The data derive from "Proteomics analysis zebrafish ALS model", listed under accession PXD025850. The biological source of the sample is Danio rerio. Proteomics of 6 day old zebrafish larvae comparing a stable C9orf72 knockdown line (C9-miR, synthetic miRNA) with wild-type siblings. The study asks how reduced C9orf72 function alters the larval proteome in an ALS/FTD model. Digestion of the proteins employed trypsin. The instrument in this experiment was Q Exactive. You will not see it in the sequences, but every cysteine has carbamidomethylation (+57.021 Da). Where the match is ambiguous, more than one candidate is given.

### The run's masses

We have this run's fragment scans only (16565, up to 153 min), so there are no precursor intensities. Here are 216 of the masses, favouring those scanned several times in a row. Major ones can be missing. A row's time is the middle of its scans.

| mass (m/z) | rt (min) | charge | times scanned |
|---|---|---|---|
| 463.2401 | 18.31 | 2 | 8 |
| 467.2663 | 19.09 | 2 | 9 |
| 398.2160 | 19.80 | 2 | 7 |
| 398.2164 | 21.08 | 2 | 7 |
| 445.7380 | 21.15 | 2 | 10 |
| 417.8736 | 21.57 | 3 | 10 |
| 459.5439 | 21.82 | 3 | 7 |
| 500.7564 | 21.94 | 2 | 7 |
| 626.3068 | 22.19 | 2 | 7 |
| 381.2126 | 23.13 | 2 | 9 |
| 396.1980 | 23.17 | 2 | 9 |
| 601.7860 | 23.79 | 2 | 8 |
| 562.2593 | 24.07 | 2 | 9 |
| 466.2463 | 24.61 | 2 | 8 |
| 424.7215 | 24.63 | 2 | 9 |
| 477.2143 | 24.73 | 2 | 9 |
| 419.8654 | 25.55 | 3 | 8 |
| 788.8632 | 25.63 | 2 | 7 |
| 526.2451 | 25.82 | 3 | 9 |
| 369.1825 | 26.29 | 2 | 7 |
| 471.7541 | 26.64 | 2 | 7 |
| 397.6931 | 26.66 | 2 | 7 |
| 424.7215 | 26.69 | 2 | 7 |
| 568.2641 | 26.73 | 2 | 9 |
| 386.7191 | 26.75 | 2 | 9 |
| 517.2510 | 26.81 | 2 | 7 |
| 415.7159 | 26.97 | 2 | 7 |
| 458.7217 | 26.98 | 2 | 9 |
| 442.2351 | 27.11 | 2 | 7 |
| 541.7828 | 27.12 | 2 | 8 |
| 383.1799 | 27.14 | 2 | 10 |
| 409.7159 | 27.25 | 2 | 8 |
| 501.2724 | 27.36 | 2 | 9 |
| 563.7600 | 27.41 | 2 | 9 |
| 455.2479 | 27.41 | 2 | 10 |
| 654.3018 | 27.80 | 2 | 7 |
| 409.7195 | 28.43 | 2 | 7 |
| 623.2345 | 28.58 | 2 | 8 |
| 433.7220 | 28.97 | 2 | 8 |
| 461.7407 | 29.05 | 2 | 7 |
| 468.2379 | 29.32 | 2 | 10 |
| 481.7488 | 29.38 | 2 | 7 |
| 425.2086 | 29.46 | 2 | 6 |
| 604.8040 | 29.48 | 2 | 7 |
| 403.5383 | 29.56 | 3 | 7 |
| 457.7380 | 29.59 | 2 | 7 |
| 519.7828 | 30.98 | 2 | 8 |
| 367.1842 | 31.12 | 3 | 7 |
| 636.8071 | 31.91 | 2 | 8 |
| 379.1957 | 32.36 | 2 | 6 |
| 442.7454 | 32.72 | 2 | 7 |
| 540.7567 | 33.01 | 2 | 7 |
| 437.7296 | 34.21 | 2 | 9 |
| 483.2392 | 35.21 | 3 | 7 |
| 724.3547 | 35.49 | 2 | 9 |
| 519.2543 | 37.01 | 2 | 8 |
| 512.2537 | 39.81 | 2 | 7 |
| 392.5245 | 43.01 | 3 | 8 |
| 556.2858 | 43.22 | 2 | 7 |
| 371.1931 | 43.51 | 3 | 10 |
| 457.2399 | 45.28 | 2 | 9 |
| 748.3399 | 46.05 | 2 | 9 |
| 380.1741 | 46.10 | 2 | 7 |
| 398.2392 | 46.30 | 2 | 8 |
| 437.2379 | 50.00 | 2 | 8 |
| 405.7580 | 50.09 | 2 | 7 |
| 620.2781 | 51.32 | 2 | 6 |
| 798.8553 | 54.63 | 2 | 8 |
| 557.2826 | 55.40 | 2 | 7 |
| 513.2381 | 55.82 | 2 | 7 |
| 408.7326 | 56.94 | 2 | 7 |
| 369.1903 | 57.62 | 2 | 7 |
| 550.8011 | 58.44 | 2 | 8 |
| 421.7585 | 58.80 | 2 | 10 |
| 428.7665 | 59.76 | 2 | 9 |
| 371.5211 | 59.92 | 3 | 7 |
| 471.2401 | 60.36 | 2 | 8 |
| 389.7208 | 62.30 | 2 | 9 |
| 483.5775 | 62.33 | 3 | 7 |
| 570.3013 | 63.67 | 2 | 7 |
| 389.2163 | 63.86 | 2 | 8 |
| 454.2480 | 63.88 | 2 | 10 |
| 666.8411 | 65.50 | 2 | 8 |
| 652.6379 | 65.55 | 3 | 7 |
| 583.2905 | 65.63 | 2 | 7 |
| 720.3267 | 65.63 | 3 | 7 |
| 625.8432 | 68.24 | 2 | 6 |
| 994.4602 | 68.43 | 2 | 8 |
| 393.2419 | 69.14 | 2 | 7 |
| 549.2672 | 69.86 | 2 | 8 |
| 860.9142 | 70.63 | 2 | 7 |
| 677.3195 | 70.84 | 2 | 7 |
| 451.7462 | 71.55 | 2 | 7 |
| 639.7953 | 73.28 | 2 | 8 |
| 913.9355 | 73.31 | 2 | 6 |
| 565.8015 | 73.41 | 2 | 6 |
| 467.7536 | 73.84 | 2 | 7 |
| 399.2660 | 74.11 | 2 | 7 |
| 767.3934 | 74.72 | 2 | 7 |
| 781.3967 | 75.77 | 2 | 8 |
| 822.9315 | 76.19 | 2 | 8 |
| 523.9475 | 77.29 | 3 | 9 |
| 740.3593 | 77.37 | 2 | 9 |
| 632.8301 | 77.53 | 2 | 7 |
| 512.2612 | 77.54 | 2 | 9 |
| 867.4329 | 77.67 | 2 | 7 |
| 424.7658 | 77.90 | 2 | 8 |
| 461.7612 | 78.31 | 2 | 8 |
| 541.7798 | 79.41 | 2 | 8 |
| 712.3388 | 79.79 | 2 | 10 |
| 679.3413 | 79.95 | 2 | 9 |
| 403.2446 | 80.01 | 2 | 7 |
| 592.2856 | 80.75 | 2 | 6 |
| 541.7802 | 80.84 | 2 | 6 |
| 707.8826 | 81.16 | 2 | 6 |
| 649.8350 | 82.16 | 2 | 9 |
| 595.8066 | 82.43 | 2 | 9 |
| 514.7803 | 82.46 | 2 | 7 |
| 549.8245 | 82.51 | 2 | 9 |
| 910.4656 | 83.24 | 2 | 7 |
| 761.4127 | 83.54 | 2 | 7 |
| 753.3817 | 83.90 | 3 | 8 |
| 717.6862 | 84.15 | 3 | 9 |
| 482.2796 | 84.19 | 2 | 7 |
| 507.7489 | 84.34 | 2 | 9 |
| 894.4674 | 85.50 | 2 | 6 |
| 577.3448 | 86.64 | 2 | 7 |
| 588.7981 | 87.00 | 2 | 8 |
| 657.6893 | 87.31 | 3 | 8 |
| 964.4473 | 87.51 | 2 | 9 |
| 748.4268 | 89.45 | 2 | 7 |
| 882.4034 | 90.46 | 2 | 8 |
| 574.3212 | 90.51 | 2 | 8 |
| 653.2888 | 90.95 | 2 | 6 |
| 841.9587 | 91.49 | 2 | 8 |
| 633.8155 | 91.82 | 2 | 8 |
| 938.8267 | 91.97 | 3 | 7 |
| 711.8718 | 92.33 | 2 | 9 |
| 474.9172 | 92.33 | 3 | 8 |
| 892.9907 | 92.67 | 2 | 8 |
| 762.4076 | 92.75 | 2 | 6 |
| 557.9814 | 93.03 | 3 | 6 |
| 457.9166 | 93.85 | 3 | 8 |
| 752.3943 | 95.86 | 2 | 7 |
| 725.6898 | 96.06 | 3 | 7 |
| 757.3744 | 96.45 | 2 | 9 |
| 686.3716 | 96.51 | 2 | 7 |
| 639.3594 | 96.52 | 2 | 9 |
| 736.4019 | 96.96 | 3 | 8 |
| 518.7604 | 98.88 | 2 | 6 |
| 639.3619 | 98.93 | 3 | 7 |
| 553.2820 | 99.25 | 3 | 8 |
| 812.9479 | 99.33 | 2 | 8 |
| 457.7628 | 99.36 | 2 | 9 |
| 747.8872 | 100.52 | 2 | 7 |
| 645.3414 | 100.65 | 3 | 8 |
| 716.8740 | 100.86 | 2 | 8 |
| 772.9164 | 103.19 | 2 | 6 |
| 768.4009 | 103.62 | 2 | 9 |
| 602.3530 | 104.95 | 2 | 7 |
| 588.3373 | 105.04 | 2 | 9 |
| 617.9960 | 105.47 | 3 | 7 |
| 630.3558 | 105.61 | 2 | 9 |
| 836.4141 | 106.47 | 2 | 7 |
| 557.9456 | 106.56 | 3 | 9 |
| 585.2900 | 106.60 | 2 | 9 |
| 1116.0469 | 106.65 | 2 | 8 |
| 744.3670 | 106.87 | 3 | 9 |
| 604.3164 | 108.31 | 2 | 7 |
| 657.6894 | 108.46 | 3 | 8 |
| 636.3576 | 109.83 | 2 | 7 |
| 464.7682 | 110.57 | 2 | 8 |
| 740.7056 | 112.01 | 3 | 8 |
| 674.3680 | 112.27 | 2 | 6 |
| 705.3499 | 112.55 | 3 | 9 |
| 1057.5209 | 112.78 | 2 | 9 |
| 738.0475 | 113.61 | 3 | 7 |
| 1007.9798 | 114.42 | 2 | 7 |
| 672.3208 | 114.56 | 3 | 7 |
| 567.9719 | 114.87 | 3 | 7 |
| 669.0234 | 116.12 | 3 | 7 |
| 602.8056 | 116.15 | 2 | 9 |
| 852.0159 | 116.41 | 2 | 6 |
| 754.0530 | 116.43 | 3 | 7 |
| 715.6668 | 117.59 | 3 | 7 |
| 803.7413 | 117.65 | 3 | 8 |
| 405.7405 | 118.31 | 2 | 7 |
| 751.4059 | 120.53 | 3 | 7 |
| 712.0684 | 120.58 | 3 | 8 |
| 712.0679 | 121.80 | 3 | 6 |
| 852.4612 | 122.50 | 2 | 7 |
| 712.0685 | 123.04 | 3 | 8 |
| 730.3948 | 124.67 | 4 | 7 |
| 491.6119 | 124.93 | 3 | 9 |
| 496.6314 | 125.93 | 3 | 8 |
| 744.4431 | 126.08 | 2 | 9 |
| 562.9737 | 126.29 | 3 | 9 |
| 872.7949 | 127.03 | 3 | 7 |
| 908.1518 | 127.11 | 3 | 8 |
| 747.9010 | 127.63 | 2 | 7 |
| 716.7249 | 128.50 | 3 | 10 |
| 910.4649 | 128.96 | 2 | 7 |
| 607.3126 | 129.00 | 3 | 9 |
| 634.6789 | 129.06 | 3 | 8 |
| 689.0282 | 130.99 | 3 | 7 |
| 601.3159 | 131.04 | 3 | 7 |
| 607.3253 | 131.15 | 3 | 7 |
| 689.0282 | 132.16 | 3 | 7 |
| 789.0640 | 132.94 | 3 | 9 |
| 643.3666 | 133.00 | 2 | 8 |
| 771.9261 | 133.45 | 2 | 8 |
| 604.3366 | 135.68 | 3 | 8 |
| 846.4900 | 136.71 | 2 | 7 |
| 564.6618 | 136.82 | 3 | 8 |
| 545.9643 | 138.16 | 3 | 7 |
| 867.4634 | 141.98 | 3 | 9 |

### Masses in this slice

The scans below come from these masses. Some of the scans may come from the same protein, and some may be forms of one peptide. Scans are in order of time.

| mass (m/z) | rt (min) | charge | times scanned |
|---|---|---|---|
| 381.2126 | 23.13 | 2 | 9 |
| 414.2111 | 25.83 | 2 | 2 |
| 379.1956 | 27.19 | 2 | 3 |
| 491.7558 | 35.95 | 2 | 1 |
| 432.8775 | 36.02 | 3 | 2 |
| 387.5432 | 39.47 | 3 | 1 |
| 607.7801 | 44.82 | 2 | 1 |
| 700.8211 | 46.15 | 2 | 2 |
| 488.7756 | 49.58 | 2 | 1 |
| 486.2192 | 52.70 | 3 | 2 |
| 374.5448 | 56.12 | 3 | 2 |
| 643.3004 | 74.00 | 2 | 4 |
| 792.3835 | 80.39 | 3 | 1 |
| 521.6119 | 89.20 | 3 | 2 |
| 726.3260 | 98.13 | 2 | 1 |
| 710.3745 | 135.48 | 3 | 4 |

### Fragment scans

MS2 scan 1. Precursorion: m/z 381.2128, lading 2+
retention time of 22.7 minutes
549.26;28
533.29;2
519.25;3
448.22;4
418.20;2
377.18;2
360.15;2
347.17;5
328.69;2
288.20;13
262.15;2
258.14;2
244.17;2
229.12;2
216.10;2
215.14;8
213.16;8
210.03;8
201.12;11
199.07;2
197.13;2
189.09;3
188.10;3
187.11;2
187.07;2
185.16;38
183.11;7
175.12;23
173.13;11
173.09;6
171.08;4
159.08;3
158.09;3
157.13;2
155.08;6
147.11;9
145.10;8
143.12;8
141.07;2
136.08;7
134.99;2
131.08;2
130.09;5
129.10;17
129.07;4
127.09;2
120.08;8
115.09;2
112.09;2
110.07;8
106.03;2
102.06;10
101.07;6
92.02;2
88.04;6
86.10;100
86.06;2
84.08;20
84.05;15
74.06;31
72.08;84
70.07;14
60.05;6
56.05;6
Hits:
  LVTASDR (about even)
  VITADSR (less likely)
The evidence is split between these peptides.
Matched peaks, assuming the first: 86.10 is imm. L/I | 72.08 is imm. V | 185.16 is a2 | 74.06 is imm. T | 549.26 is y5 | 175.12 is y1 | 201.12 is internal VT | 173.13 is internal VT-CO | 145.10 is internal TA-CO | 213.16 is b2 | 183.11 is internal VT-H2O | 60.05 is imm. S | 155.08 is internal TA-H2O | 173.09 is internal TA | 88.04 is imm. D | 448.22 is y4 | 158.09 is y1-NH3 | 159.08 is internal AS | 216.10 is y4-NH3 2+ | 131.08 is internal AS-CO | 112.09 is imm. R-NH3 | 377.18 is y3 | 360.15 is y3-NH3 | 141.07 is internal AS-H2O

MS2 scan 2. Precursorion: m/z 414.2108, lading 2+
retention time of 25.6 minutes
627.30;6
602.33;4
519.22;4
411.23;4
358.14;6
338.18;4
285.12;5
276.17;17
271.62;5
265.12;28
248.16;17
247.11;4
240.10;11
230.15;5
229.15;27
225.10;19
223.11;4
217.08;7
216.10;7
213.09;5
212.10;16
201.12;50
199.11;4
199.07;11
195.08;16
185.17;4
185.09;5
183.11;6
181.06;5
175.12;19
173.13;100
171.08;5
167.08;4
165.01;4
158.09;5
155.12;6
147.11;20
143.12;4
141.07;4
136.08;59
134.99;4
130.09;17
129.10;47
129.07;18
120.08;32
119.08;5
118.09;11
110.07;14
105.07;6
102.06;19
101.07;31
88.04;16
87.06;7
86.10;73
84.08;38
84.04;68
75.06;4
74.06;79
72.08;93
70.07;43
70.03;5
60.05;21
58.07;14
Hits:
  TVESYTK (more likely than not)
Matched peaks: 173.13 is a2 | 72.08 is imm. V | 74.06 is a1 | 84.04 is imm. E-H2O | 136.08 is imm. Y | 201.12 is b2 | 129.10 is y1-H2O | 84.08 is imm. K-NH3 | 60.05 is imm. S | 147.11 is y1 | 102.06 is imm. E | 248.16 is y2 | 130.09 is y1-NH3 | 627.30 is y5 | 183.11 is b2-H2O | 230.15 is y2-H2O | 411.23 is y3

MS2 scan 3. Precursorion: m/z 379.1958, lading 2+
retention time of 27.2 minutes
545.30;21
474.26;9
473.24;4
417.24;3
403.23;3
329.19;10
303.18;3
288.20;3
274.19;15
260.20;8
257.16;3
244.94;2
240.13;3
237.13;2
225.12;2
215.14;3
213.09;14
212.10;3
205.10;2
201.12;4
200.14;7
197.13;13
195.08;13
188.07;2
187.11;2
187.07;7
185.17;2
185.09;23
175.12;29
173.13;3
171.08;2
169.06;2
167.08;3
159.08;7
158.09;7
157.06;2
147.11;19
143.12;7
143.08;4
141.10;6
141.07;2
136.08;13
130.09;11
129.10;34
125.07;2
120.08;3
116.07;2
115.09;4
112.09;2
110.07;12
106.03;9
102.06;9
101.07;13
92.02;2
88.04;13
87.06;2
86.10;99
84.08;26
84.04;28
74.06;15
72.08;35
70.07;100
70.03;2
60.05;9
Hits:
  DPAAEVR (highly likely)
Matched peaks: 70.07 is imm. P | 72.08 is imm. V | 175.12 is y1 | 84.04 is imm. E-H2O | 185.09 is a2 | 545.30 is y5 | 274.19 is y2 | 213.09 is b2 | 195.08 is b2-H2O | 88.04 is a1 | 102.06 is imm. E | 474.26 is y4 | 158.09 is y1-NH3 | 403.23 is y3 | 240.13 is internal PAA | 257.16 is y2-NH3 | 112.09 is imm. R-NH3

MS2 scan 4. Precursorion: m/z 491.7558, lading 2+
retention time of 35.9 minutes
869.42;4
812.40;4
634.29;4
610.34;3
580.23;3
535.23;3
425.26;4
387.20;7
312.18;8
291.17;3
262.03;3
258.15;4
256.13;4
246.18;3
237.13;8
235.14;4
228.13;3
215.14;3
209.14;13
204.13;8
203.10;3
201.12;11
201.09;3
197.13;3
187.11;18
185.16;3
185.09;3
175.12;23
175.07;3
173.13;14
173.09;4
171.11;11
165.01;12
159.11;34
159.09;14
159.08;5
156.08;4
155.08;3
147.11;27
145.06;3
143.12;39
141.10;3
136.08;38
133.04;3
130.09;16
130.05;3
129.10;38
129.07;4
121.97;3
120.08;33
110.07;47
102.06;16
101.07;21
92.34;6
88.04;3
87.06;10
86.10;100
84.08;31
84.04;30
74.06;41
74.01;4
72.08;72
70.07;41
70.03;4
Hits:
  LGSDNALHR (almost certain)
Matched peaks: 86.10 is imm. L/I | 110.07 is imm. H | 143.12 is a2 | 175.12 is y1 | 171.11 is b2 | 87.06 is imm. N | 312.18 is y2 | 812.40 is y7 | 869.42 is y8 | 258.15 is b3 | 425.26 is y3 | 610.34 is y5 | 88.04 is imm. D

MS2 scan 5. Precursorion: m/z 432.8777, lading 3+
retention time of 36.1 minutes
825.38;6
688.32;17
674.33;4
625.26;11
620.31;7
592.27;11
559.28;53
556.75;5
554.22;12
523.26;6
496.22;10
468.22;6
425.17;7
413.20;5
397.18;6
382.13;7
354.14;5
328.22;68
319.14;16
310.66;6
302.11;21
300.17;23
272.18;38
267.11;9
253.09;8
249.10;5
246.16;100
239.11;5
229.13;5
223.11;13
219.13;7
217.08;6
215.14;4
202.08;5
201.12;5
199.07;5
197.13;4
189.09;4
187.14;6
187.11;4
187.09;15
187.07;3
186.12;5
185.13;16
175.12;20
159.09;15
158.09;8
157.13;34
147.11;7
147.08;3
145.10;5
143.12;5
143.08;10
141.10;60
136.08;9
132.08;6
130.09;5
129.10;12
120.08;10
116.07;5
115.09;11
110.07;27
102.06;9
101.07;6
Hits:
  IAATDHEPTDAR (almost certain)
Matched peaks: 246.16 is y2 | 559.28 is y5 | 157.13 is a2 | 110.07 is imm. H | 175.12 is y1 | 688.32 is y6 | 185.13 is b2 | 223.11 is y4-NH3 2+ | 592.27 is y11 2+ | 102.06 is imm. E | 158.09 is y1-NH3 | 382.13 is internal DHE | 425.17 is internal ATDH | 825.38 is y7 | 413.20 is y7 2+ | 229.13 is y2-NH3 | 556.75 is y10 2+ | 354.14 is internal TDH

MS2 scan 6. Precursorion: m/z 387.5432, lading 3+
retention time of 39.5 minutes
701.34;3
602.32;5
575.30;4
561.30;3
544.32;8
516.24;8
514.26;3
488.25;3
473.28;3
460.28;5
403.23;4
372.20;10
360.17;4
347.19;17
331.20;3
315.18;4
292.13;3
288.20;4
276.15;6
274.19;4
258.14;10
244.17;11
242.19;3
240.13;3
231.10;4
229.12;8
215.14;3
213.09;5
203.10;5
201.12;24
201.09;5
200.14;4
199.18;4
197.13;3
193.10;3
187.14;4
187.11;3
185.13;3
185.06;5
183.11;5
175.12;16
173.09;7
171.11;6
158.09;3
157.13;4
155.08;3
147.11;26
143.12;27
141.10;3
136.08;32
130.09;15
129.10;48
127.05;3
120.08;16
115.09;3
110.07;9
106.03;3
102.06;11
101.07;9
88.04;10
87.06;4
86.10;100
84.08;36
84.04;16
Hits:
  LKAEGSDLAEK (highly likely)
Matched peaks: 86.10 is imm. L/I | 129.10 is y1-H2O | 84.08 is imm. K-NH3 | 147.11 is y1 | 347.19 is y3 | 84.04 is imm. E-H2O | 130.09 is y1-NH3 | 102.06 is imm. E | 258.14 is y2-H2O | 88.04 is imm. D | 276.15 is y2 | 460.28 is y4 | 575.30 is y5 | 242.19 is b2 | 701.34 is b7

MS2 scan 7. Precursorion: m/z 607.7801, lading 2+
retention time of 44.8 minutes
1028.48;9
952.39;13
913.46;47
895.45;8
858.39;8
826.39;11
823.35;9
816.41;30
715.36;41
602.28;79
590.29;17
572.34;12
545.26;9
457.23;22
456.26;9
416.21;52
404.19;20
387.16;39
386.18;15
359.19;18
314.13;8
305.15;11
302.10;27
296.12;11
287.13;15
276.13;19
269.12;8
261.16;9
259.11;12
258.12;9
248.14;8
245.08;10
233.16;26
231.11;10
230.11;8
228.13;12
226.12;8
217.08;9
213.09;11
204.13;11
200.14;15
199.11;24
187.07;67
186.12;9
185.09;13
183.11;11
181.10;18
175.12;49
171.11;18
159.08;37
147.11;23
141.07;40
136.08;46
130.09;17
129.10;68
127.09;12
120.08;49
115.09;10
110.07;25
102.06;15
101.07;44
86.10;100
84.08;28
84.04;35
Hits:
  ADDPTLGEGPDK (almost certain)
Matched peaks: 86.10 is imm. L/I | 602.28 is y6 | 129.10 is y1-H2O | 187.07 is b2 | 416.21 is y4 | 913.46 is y9 | 715.36 is y7 | 159.08 is a2 | 84.04 is imm. E-H2O | 816.41 is y8 | 84.08 is imm. K-NH3 | 302.10 is b3 | 147.11 is y1 | 457.23 is y9 2+ | 359.19 is y3 | 130.09 is y1-NH3 | 102.06 is imm. E | 296.12 is internal DPT-H2O | 545.26 is y5 | 314.13 is internal DPT | 895.45 is y9-H2O

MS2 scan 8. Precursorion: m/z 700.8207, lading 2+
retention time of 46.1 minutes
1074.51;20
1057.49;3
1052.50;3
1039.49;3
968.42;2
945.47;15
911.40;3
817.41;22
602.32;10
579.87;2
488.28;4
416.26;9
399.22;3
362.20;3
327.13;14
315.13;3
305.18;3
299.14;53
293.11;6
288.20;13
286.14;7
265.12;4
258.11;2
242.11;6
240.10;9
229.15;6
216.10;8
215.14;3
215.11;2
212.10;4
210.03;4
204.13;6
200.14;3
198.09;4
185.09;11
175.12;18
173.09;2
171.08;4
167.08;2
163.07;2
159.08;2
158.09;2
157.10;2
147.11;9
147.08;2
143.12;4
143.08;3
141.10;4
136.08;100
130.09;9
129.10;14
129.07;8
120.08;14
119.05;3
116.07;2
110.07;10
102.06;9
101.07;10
Hits:
  YYEQSQNAEIR (highly likely)
Matched peaks: 136.08 is imm. Y | 299.14 is a2 | 817.41 is y7 | 1074.51 is y9 | 175.12 is y1 | 945.47 is y8 | 327.13 is b2 | 288.20 is y2 | 602.32 is y5 | 101.07 is imm. Q | 102.06 is imm. E | 240.10 is internal EQ-H2O | 216.10 is internal QS | 293.11 is internal YE | 265.12 is internal YE-CO | 488.28 is y4 | 198.09 is internal QS-H2O | 1057.49 is y9-NH3 | 315.13 is internal NAE | 258.11 is internal EQ | 158.09 is y1-NH3

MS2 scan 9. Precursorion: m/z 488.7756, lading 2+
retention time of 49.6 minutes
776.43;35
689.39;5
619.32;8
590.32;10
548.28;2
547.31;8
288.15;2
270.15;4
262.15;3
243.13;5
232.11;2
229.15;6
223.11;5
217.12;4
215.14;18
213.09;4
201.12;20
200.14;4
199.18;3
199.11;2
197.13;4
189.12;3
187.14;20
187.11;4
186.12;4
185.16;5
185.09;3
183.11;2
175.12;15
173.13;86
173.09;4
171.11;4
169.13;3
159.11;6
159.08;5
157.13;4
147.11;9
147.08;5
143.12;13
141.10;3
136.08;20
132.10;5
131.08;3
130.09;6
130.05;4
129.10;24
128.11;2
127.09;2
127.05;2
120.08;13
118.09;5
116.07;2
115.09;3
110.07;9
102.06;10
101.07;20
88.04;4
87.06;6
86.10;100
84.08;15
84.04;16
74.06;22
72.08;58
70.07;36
Hits:
  TVSVSNTIR (highly likely)
Matched peaks: 86.10 is imm. L/I | 173.13 is a2 | 72.08 is imm. V | 776.43 is y7 | 74.06 is a1 | 187.14 is internal TI-CO | 201.12 is b2 | 215.14 is internal TI | 175.12 is y1 | 590.32 is y5 | 159.11 is internal VS-CO | 87.06 is imm. N | 689.39 is y6 | 197.13 is internal TI-H2O | 187.11 is internal VS | 270.15 is b3-H2O | 288.15 is b3 | 183.11 is b2-H2O

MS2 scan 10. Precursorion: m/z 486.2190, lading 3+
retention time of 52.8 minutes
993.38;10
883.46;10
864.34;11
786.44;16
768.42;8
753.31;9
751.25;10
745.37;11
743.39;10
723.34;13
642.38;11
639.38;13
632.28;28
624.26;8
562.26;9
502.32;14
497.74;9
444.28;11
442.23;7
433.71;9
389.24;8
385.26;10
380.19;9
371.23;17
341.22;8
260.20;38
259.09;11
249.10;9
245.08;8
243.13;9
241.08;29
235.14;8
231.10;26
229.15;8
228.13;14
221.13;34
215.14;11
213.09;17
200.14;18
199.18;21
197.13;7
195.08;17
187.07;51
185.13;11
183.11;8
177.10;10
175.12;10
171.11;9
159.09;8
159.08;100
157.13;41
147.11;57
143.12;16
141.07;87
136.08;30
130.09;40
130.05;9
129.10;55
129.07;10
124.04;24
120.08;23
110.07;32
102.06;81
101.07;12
Hits:
  GEEEEDEHLELK (almost certain)
Matched peaks: 159.08 is a2 | 102.06 is imm. E | 147.11 is y1 | 129.10 is y1-H2O | 187.07 is b2 | 130.09 is y1-NH3 | 260.20 is y2 | 110.07 is imm. H | 371.23 is y3-H2O | 502.32 is y4 | 639.38 is y5 | 562.26 is y9-H2O 2+ | 497.74 is y8-H2O 2+ | 380.19 is internal EHL | 433.71 is y7-NH3 2+ | 389.24 is y3 | 768.42 is y6 | 442.23 is y7 2+

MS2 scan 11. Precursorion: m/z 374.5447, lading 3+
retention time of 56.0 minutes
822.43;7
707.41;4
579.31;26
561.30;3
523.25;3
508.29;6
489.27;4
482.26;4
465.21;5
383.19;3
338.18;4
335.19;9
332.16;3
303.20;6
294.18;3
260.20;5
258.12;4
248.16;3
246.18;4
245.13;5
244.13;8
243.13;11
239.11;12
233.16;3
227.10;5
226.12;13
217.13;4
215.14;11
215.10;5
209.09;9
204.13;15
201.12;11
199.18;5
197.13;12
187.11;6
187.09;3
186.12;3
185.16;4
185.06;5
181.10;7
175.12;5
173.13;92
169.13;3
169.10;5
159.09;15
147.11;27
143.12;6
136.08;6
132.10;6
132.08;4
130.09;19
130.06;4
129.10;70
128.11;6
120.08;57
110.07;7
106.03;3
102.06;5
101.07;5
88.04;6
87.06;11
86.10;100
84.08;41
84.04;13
Hits:
  SLVDKPFSTK (almost certain)
Matched peaks: 86.10 is imm. L/I | 173.13 is a2 | 129.10 is y1-H2O | 120.08 is imm. F | 84.08 is imm. K-NH3 | 147.11 is y1 | 579.31 is y5 | 130.09 is y1-NH3 | 201.12 is b2 | 335.19 is y3 | 244.13 is internal DK | 822.43 is y7 | 88.04 is imm. D | 187.11 is internal VD-CO | 215.10 is internal VD | 245.13 is internal PF | 707.41 is y6 | 217.13 is internal PF-CO | 482.26 is y4 | 248.16 is y2 | 561.30 is y5-H2O | 332.16 is internal PFS

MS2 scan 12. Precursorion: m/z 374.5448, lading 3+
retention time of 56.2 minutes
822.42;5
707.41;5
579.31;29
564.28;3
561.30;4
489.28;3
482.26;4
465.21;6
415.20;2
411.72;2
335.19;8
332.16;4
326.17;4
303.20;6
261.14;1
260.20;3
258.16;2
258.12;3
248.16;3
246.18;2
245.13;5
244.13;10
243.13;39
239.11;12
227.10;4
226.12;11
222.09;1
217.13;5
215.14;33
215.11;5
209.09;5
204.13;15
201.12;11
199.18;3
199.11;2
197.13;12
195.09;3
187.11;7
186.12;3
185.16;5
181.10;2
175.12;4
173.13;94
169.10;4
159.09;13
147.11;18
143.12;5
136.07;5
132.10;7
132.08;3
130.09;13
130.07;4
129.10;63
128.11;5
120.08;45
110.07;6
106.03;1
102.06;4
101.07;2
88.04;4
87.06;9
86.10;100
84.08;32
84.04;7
Same precursor as scan 11 and at about the same time. Recurring here: that scan's b2, y1, y2, y3, y4, y5, y6 and y7.
Hits:
  SLVDKPFSTK (almost certain)
Matched peaks: 86.10 is imm. L/I | 173.13 is a2 | 129.10 is y1-H2O | 120.08 is imm. F | 84.08 is imm. K-NH3 | 579.31 is y5 | 147.11 is y1 | 130.09 is y1-NH3 | 159.09 is y3-H2O 2+ | 201.12 is b2 | 244.13 is internal DK | 335.19 is y3 | 822.42 is y7 | 245.13 is internal PF | 707.41 is y6 | 217.13 is internal PF-CO | 88.04 is imm. D | 332.16 is internal PFS | 482.26 is y4 | 561.30 is y5-H2O | 248.16 is y2 | 411.72 is y7 2+

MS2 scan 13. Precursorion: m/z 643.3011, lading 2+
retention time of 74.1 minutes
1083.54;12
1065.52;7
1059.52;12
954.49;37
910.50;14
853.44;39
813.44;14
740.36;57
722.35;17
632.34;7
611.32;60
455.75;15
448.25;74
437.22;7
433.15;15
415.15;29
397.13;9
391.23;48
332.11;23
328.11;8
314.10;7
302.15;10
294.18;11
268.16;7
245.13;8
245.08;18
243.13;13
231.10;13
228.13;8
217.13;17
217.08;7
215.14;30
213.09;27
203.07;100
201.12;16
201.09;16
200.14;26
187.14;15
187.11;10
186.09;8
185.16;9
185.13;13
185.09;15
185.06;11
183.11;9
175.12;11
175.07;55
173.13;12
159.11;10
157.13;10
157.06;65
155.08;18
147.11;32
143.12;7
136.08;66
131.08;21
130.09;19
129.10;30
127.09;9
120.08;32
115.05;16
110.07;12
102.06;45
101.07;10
Hits:
  SDETIEYGPFK (almost certain)
Matched peaks: 203.07 is b2 | 448.25 is y4 | 136.08 is imm. Y | 611.32 is y5 | 740.36 is y6 | 175.07 is a2 | 391.23 is y3 | 102.06 is imm. E | 853.44 is y7 | 954.49 is y8 | 120.08 is imm. F | 147.11 is y1 | 129.10 is y1-H2O | 215.14 is internal TI | 415.15 is b4-H2O | 213.09 is internal ET-H2O | 332.11 is b3 | 130.09 is y1-NH3 | 155.08 is internal GP | 245.08 is internal DE | 722.35 is y6-H2O | 217.13 is internal PF-CO | 433.15 is b4 | 187.14 is internal TI-CO | 243.13 is internal IE | 231.10 is internal ET | 1083.54 is y9 | 294.18 is y2 | 185.06 is b2-H2O | 302.15 is internal GPF | 127.09 is internal GP-CO | 245.13 is internal PF | 217.08 is internal DE-CO | 314.10 is b3-H2O | 1065.52 is y9-H2O

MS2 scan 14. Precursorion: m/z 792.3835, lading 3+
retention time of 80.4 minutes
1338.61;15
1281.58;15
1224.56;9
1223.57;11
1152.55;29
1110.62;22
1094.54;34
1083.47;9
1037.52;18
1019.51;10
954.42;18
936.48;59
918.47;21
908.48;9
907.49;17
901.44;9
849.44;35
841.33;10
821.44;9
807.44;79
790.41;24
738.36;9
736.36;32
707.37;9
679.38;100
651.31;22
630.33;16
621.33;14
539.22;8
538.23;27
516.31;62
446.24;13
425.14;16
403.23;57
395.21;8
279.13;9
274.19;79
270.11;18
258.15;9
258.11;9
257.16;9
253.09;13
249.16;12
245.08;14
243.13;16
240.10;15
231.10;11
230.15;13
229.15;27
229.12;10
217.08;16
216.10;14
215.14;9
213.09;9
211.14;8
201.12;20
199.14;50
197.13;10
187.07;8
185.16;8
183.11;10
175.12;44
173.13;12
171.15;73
Hits:
  VVLGDHDISTDEGTEQYIEVR (almost certain)
Matched peaks: 679.38 is y5 | 807.44 is y6 | 274.19 is y2 | 171.15 is a2 | 516.31 is y4 | 936.48 is b9 | 403.23 is y3 | 199.14 is b2 | 175.12 is y1 | 849.44 is b8 | 1094.54 is y9 | 736.36 is b7 | 1152.55 is b11 | 790.41 is y6-NH3 | 918.47 is b9-H2O | 201.12 is internal IS | 1037.52 is b10 | 217.08 is internal TD | 243.13 is internal IE | 425.14 is internal GDHD | 240.10 is internal EQ-H2O | 1338.61 is b13 | 1281.58 is b12 | 621.33 is b6 | 245.08 is internal DE | 253.09 is internal DH | 173.13 is internal IS-CO | 231.10 is internal TE | 1223.57 is y10 | 229.12 is internal DI | 183.11 is internal IS-H2O | 1019.51 is b10-H2O | 821.44 is a8 | 215.14 is internal IE-CO | 908.48 is a9 | 257.16 is y2-NH3 | 258.11 is internal EQ | 213.09 is internal TE-H2O | 395.21 is y6-H2O 2+ | 187.07 is internal EG

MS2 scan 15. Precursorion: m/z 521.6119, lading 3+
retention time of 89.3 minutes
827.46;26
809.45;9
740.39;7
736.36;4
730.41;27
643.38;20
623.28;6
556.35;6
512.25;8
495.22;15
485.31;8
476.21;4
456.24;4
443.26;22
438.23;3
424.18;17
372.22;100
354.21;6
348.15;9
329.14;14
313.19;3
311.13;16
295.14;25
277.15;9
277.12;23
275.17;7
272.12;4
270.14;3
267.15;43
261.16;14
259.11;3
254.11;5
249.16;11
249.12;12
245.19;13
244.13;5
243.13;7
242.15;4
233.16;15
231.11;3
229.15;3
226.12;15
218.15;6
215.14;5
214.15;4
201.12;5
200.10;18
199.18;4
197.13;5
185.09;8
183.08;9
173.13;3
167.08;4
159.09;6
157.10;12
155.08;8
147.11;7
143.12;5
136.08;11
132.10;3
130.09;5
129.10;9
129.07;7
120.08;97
Hits:
  FFEAQLPSSLAPGAK (almost certain)
Matched peaks: 372.22 is y4 | 120.08 is imm. F | 267.15 is a2 | 730.41 is y8 | 827.46 is y9 | 295.14 is b2 | 277.12 is internal FE | 443.26 is y5 | 643.38 is y7 | 200.10 is internal AQ | 424.18 is b3 | 311.13 is internal EAQ-H2O | 495.22 is b4 | 226.12 is internal APG | 329.14 is internal EAQ | 157.10 is internal PS-CO | 249.12 is internal FE-CO | 809.45 is y9-H2O | 348.15 is internal FEA | 129.10 is y1-H2O | 155.08 is internal PG | 185.09 is internal PS | 147.11 is y1 | 129.07 is internal GA | 275.17 is y3 | 354.21 is y4-H2O | 623.28 is b5 | 556.35 is y6 | 218.15 is y2 | 254.11 is internal PSS-H2O | 130.09 is y1-NH3 | 201.12 is y2-NH3 | 476.21 is internal FEAQ | 736.36 is b6 | 272.12 is internal PSS | 214.15 is internal QL-CO | 242.15 is internal QL | 167.08 is internal PS-H2O | 456.24 is internal PSSLA | 313.19 is y7-H2O 2+ | 259.11 is internal FE-H2O

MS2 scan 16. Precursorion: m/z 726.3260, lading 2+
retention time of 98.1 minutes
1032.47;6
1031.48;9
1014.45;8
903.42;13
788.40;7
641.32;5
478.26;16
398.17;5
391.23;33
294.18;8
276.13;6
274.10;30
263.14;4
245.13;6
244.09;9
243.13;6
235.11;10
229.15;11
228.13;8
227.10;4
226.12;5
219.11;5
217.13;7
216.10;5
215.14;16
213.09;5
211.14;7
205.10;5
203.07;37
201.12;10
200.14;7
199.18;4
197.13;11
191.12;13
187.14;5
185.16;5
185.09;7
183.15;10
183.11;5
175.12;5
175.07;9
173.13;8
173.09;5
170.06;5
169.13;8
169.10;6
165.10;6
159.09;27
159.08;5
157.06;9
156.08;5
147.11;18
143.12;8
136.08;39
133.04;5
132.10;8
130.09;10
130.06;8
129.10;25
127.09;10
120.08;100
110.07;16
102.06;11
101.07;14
Hits:
  SDAFQDFYSPFK (almost certain)
Matched peaks: 120.08 is imm. F | 136.08 is imm. Y | 203.07 is b2 | 391.23 is y3 | 274.10 is b3 | 129.10 is y1-H2O | 147.11 is y1 | 478.26 is y4 | 101.07 is imm. Q | 903.42 is y7 | 191.12 is internal AF-CO | 130.09 is y1-NH3 | 1031.48 is y8 | 244.09 is internal QD | 175.07 is a2 | 294.18 is y2 | 1014.45 is y8-NH3 | 217.13 is internal PF-CO | 185.09 is internal SP | 788.40 is y6 | 245.13 is internal PF | 276.13 is internal FQ | 641.32 is y5 | 216.10 is internal QD-CO | 398.17 is internal FYS | 219.11 is internal AF

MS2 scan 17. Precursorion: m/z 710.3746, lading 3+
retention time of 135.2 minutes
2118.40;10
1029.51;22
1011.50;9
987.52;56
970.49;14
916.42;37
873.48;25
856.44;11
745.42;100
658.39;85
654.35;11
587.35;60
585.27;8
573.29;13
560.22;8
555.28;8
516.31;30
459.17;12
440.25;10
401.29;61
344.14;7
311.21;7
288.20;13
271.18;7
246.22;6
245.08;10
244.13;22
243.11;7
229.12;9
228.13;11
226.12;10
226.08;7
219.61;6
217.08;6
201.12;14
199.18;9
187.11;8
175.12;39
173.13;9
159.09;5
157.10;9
Hits:
  VGSLTDVEDILNQSAADILR (almost certain)
Matched peaks: 745.42 is y7 | 658.39 is y6 | 401.29 is y3 | 587.35 is y5 | 987.52 is y9 | 175.12 is y1 | 916.42 is b9 | 516.31 is y4 | 873.48 is y8 | 1029.51 is b10 | 244.13 is b3 | 201.12 is internal SL | 970.49 is y9-NH3 | 288.20 is y2 | 573.29 is b6 | 459.17 is internal DVED | 654.35 is b7-H2O | 228.13 is internal LN | 440.25 is b5-H2O | 226.12 is b3-H2O | 245.08 is internal ED | 229.12 is internal VE | 1011.50 is b10-H2O | 173.13 is internal SL-CO | 157.10 is b2 | 555.28 is b6-H2O | 243.11 is internal NQ | 344.14 is internal DVE | 271.18 is y2-NH3 | 217.08 is internal TD

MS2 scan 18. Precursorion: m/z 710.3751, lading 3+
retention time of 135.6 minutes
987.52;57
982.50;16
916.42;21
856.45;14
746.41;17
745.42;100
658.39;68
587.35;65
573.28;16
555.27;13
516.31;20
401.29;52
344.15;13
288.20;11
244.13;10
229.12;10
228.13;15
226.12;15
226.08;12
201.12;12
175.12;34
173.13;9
The same precursor as scan 17 and at about the same time. Shared peaks include that scan's y1, y2, y3, y4, y5, y6, y7 and y9.
Hits:
  VGSLTDVEDILNQSAADILR (almost certain)
Matched peaks: 745.42 is y7 | 658.39 is y6 | 587.35 is y5 | 987.52 is y9 | 401.29 is y3 | 175.12 is y1 | 916.42 is b9 | 516.31 is y4 | 573.28 is b6 | 228.13 is internal LN | 226.12 is b3-H2O | 856.45 is y8-NH3 | 344.15 is internal DVE | 555.27 is b6-H2O | 201.12 is internal SL | 288.20 is y2 | 229.12 is internal VE | 244.13 is b3 | 173.13 is internal SL-CO

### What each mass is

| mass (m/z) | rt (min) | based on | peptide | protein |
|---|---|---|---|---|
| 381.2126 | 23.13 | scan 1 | LVTASDR (only a guess) | ttn.1, if the peptide is right |
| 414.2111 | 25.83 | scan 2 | TVESYTK (uncertain) | rpn1, if the peptide is right |
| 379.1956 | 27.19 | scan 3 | DPAAEVR | rpn1 |
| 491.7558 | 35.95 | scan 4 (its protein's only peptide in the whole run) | LGSDNALHR | ephx2 (rests on one peptide) |
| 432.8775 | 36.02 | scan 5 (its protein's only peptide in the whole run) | IAATDHEPTDAR | enpep (rests on one peptide) |
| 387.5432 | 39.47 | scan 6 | LKAEGSDLAEK | rpn1 |
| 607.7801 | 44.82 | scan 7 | ADDPTLGEGPDK | stxbp1b |
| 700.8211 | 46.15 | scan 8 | YYEQSQNAEIR | lamb1a |
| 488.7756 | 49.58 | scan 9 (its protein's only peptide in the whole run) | TVSVSNTIR | cadm4 (rests on one peptide) |
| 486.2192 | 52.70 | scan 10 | GEEEEDEHLELK | rpn1 |
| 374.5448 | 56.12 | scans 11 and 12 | SLVDKPFSTK | fhl2a |
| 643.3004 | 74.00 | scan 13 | SDETIEYGPFK | rpn1 |
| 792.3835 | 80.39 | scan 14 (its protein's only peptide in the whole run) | VVLGDHDISTDEGTEQYIEVR | cela1.5 (rests on one peptide) |
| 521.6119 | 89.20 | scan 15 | FFEAQLPSSLAPGAK | rpn1 |
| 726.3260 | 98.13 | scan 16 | SDAFQDFYSPFK | stxbp1b |
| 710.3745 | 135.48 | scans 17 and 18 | VGSLTDVEDILNQSAADILR | lamb1a |

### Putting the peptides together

- Scans 3, 6, 10, 13 and 15: 5 peptides of Dolichyl-diphosphooligosaccharide--protein glycosyltransferase subunit 1 (rpn1, Q8AYB9). These scans cover residues 81-92, 103-117, 185-195, 457-463 and 528-538 of its 598 residues. Scan 2 may belong here too.
- Scans 7 and 16: 2 peptides of Syntaxin-binding protein 1 (stxbp1b, A2BGE0). These scans cover residues 150-161 and 214-225 of its 605 residues.
- Scans 8, 17 and 18: 2 peptides of Laminin subunit beta-1 (lamb1a, Q8JHV7). These scans cover residues 1321-1331 and 1549-1568 of its 1785 residues.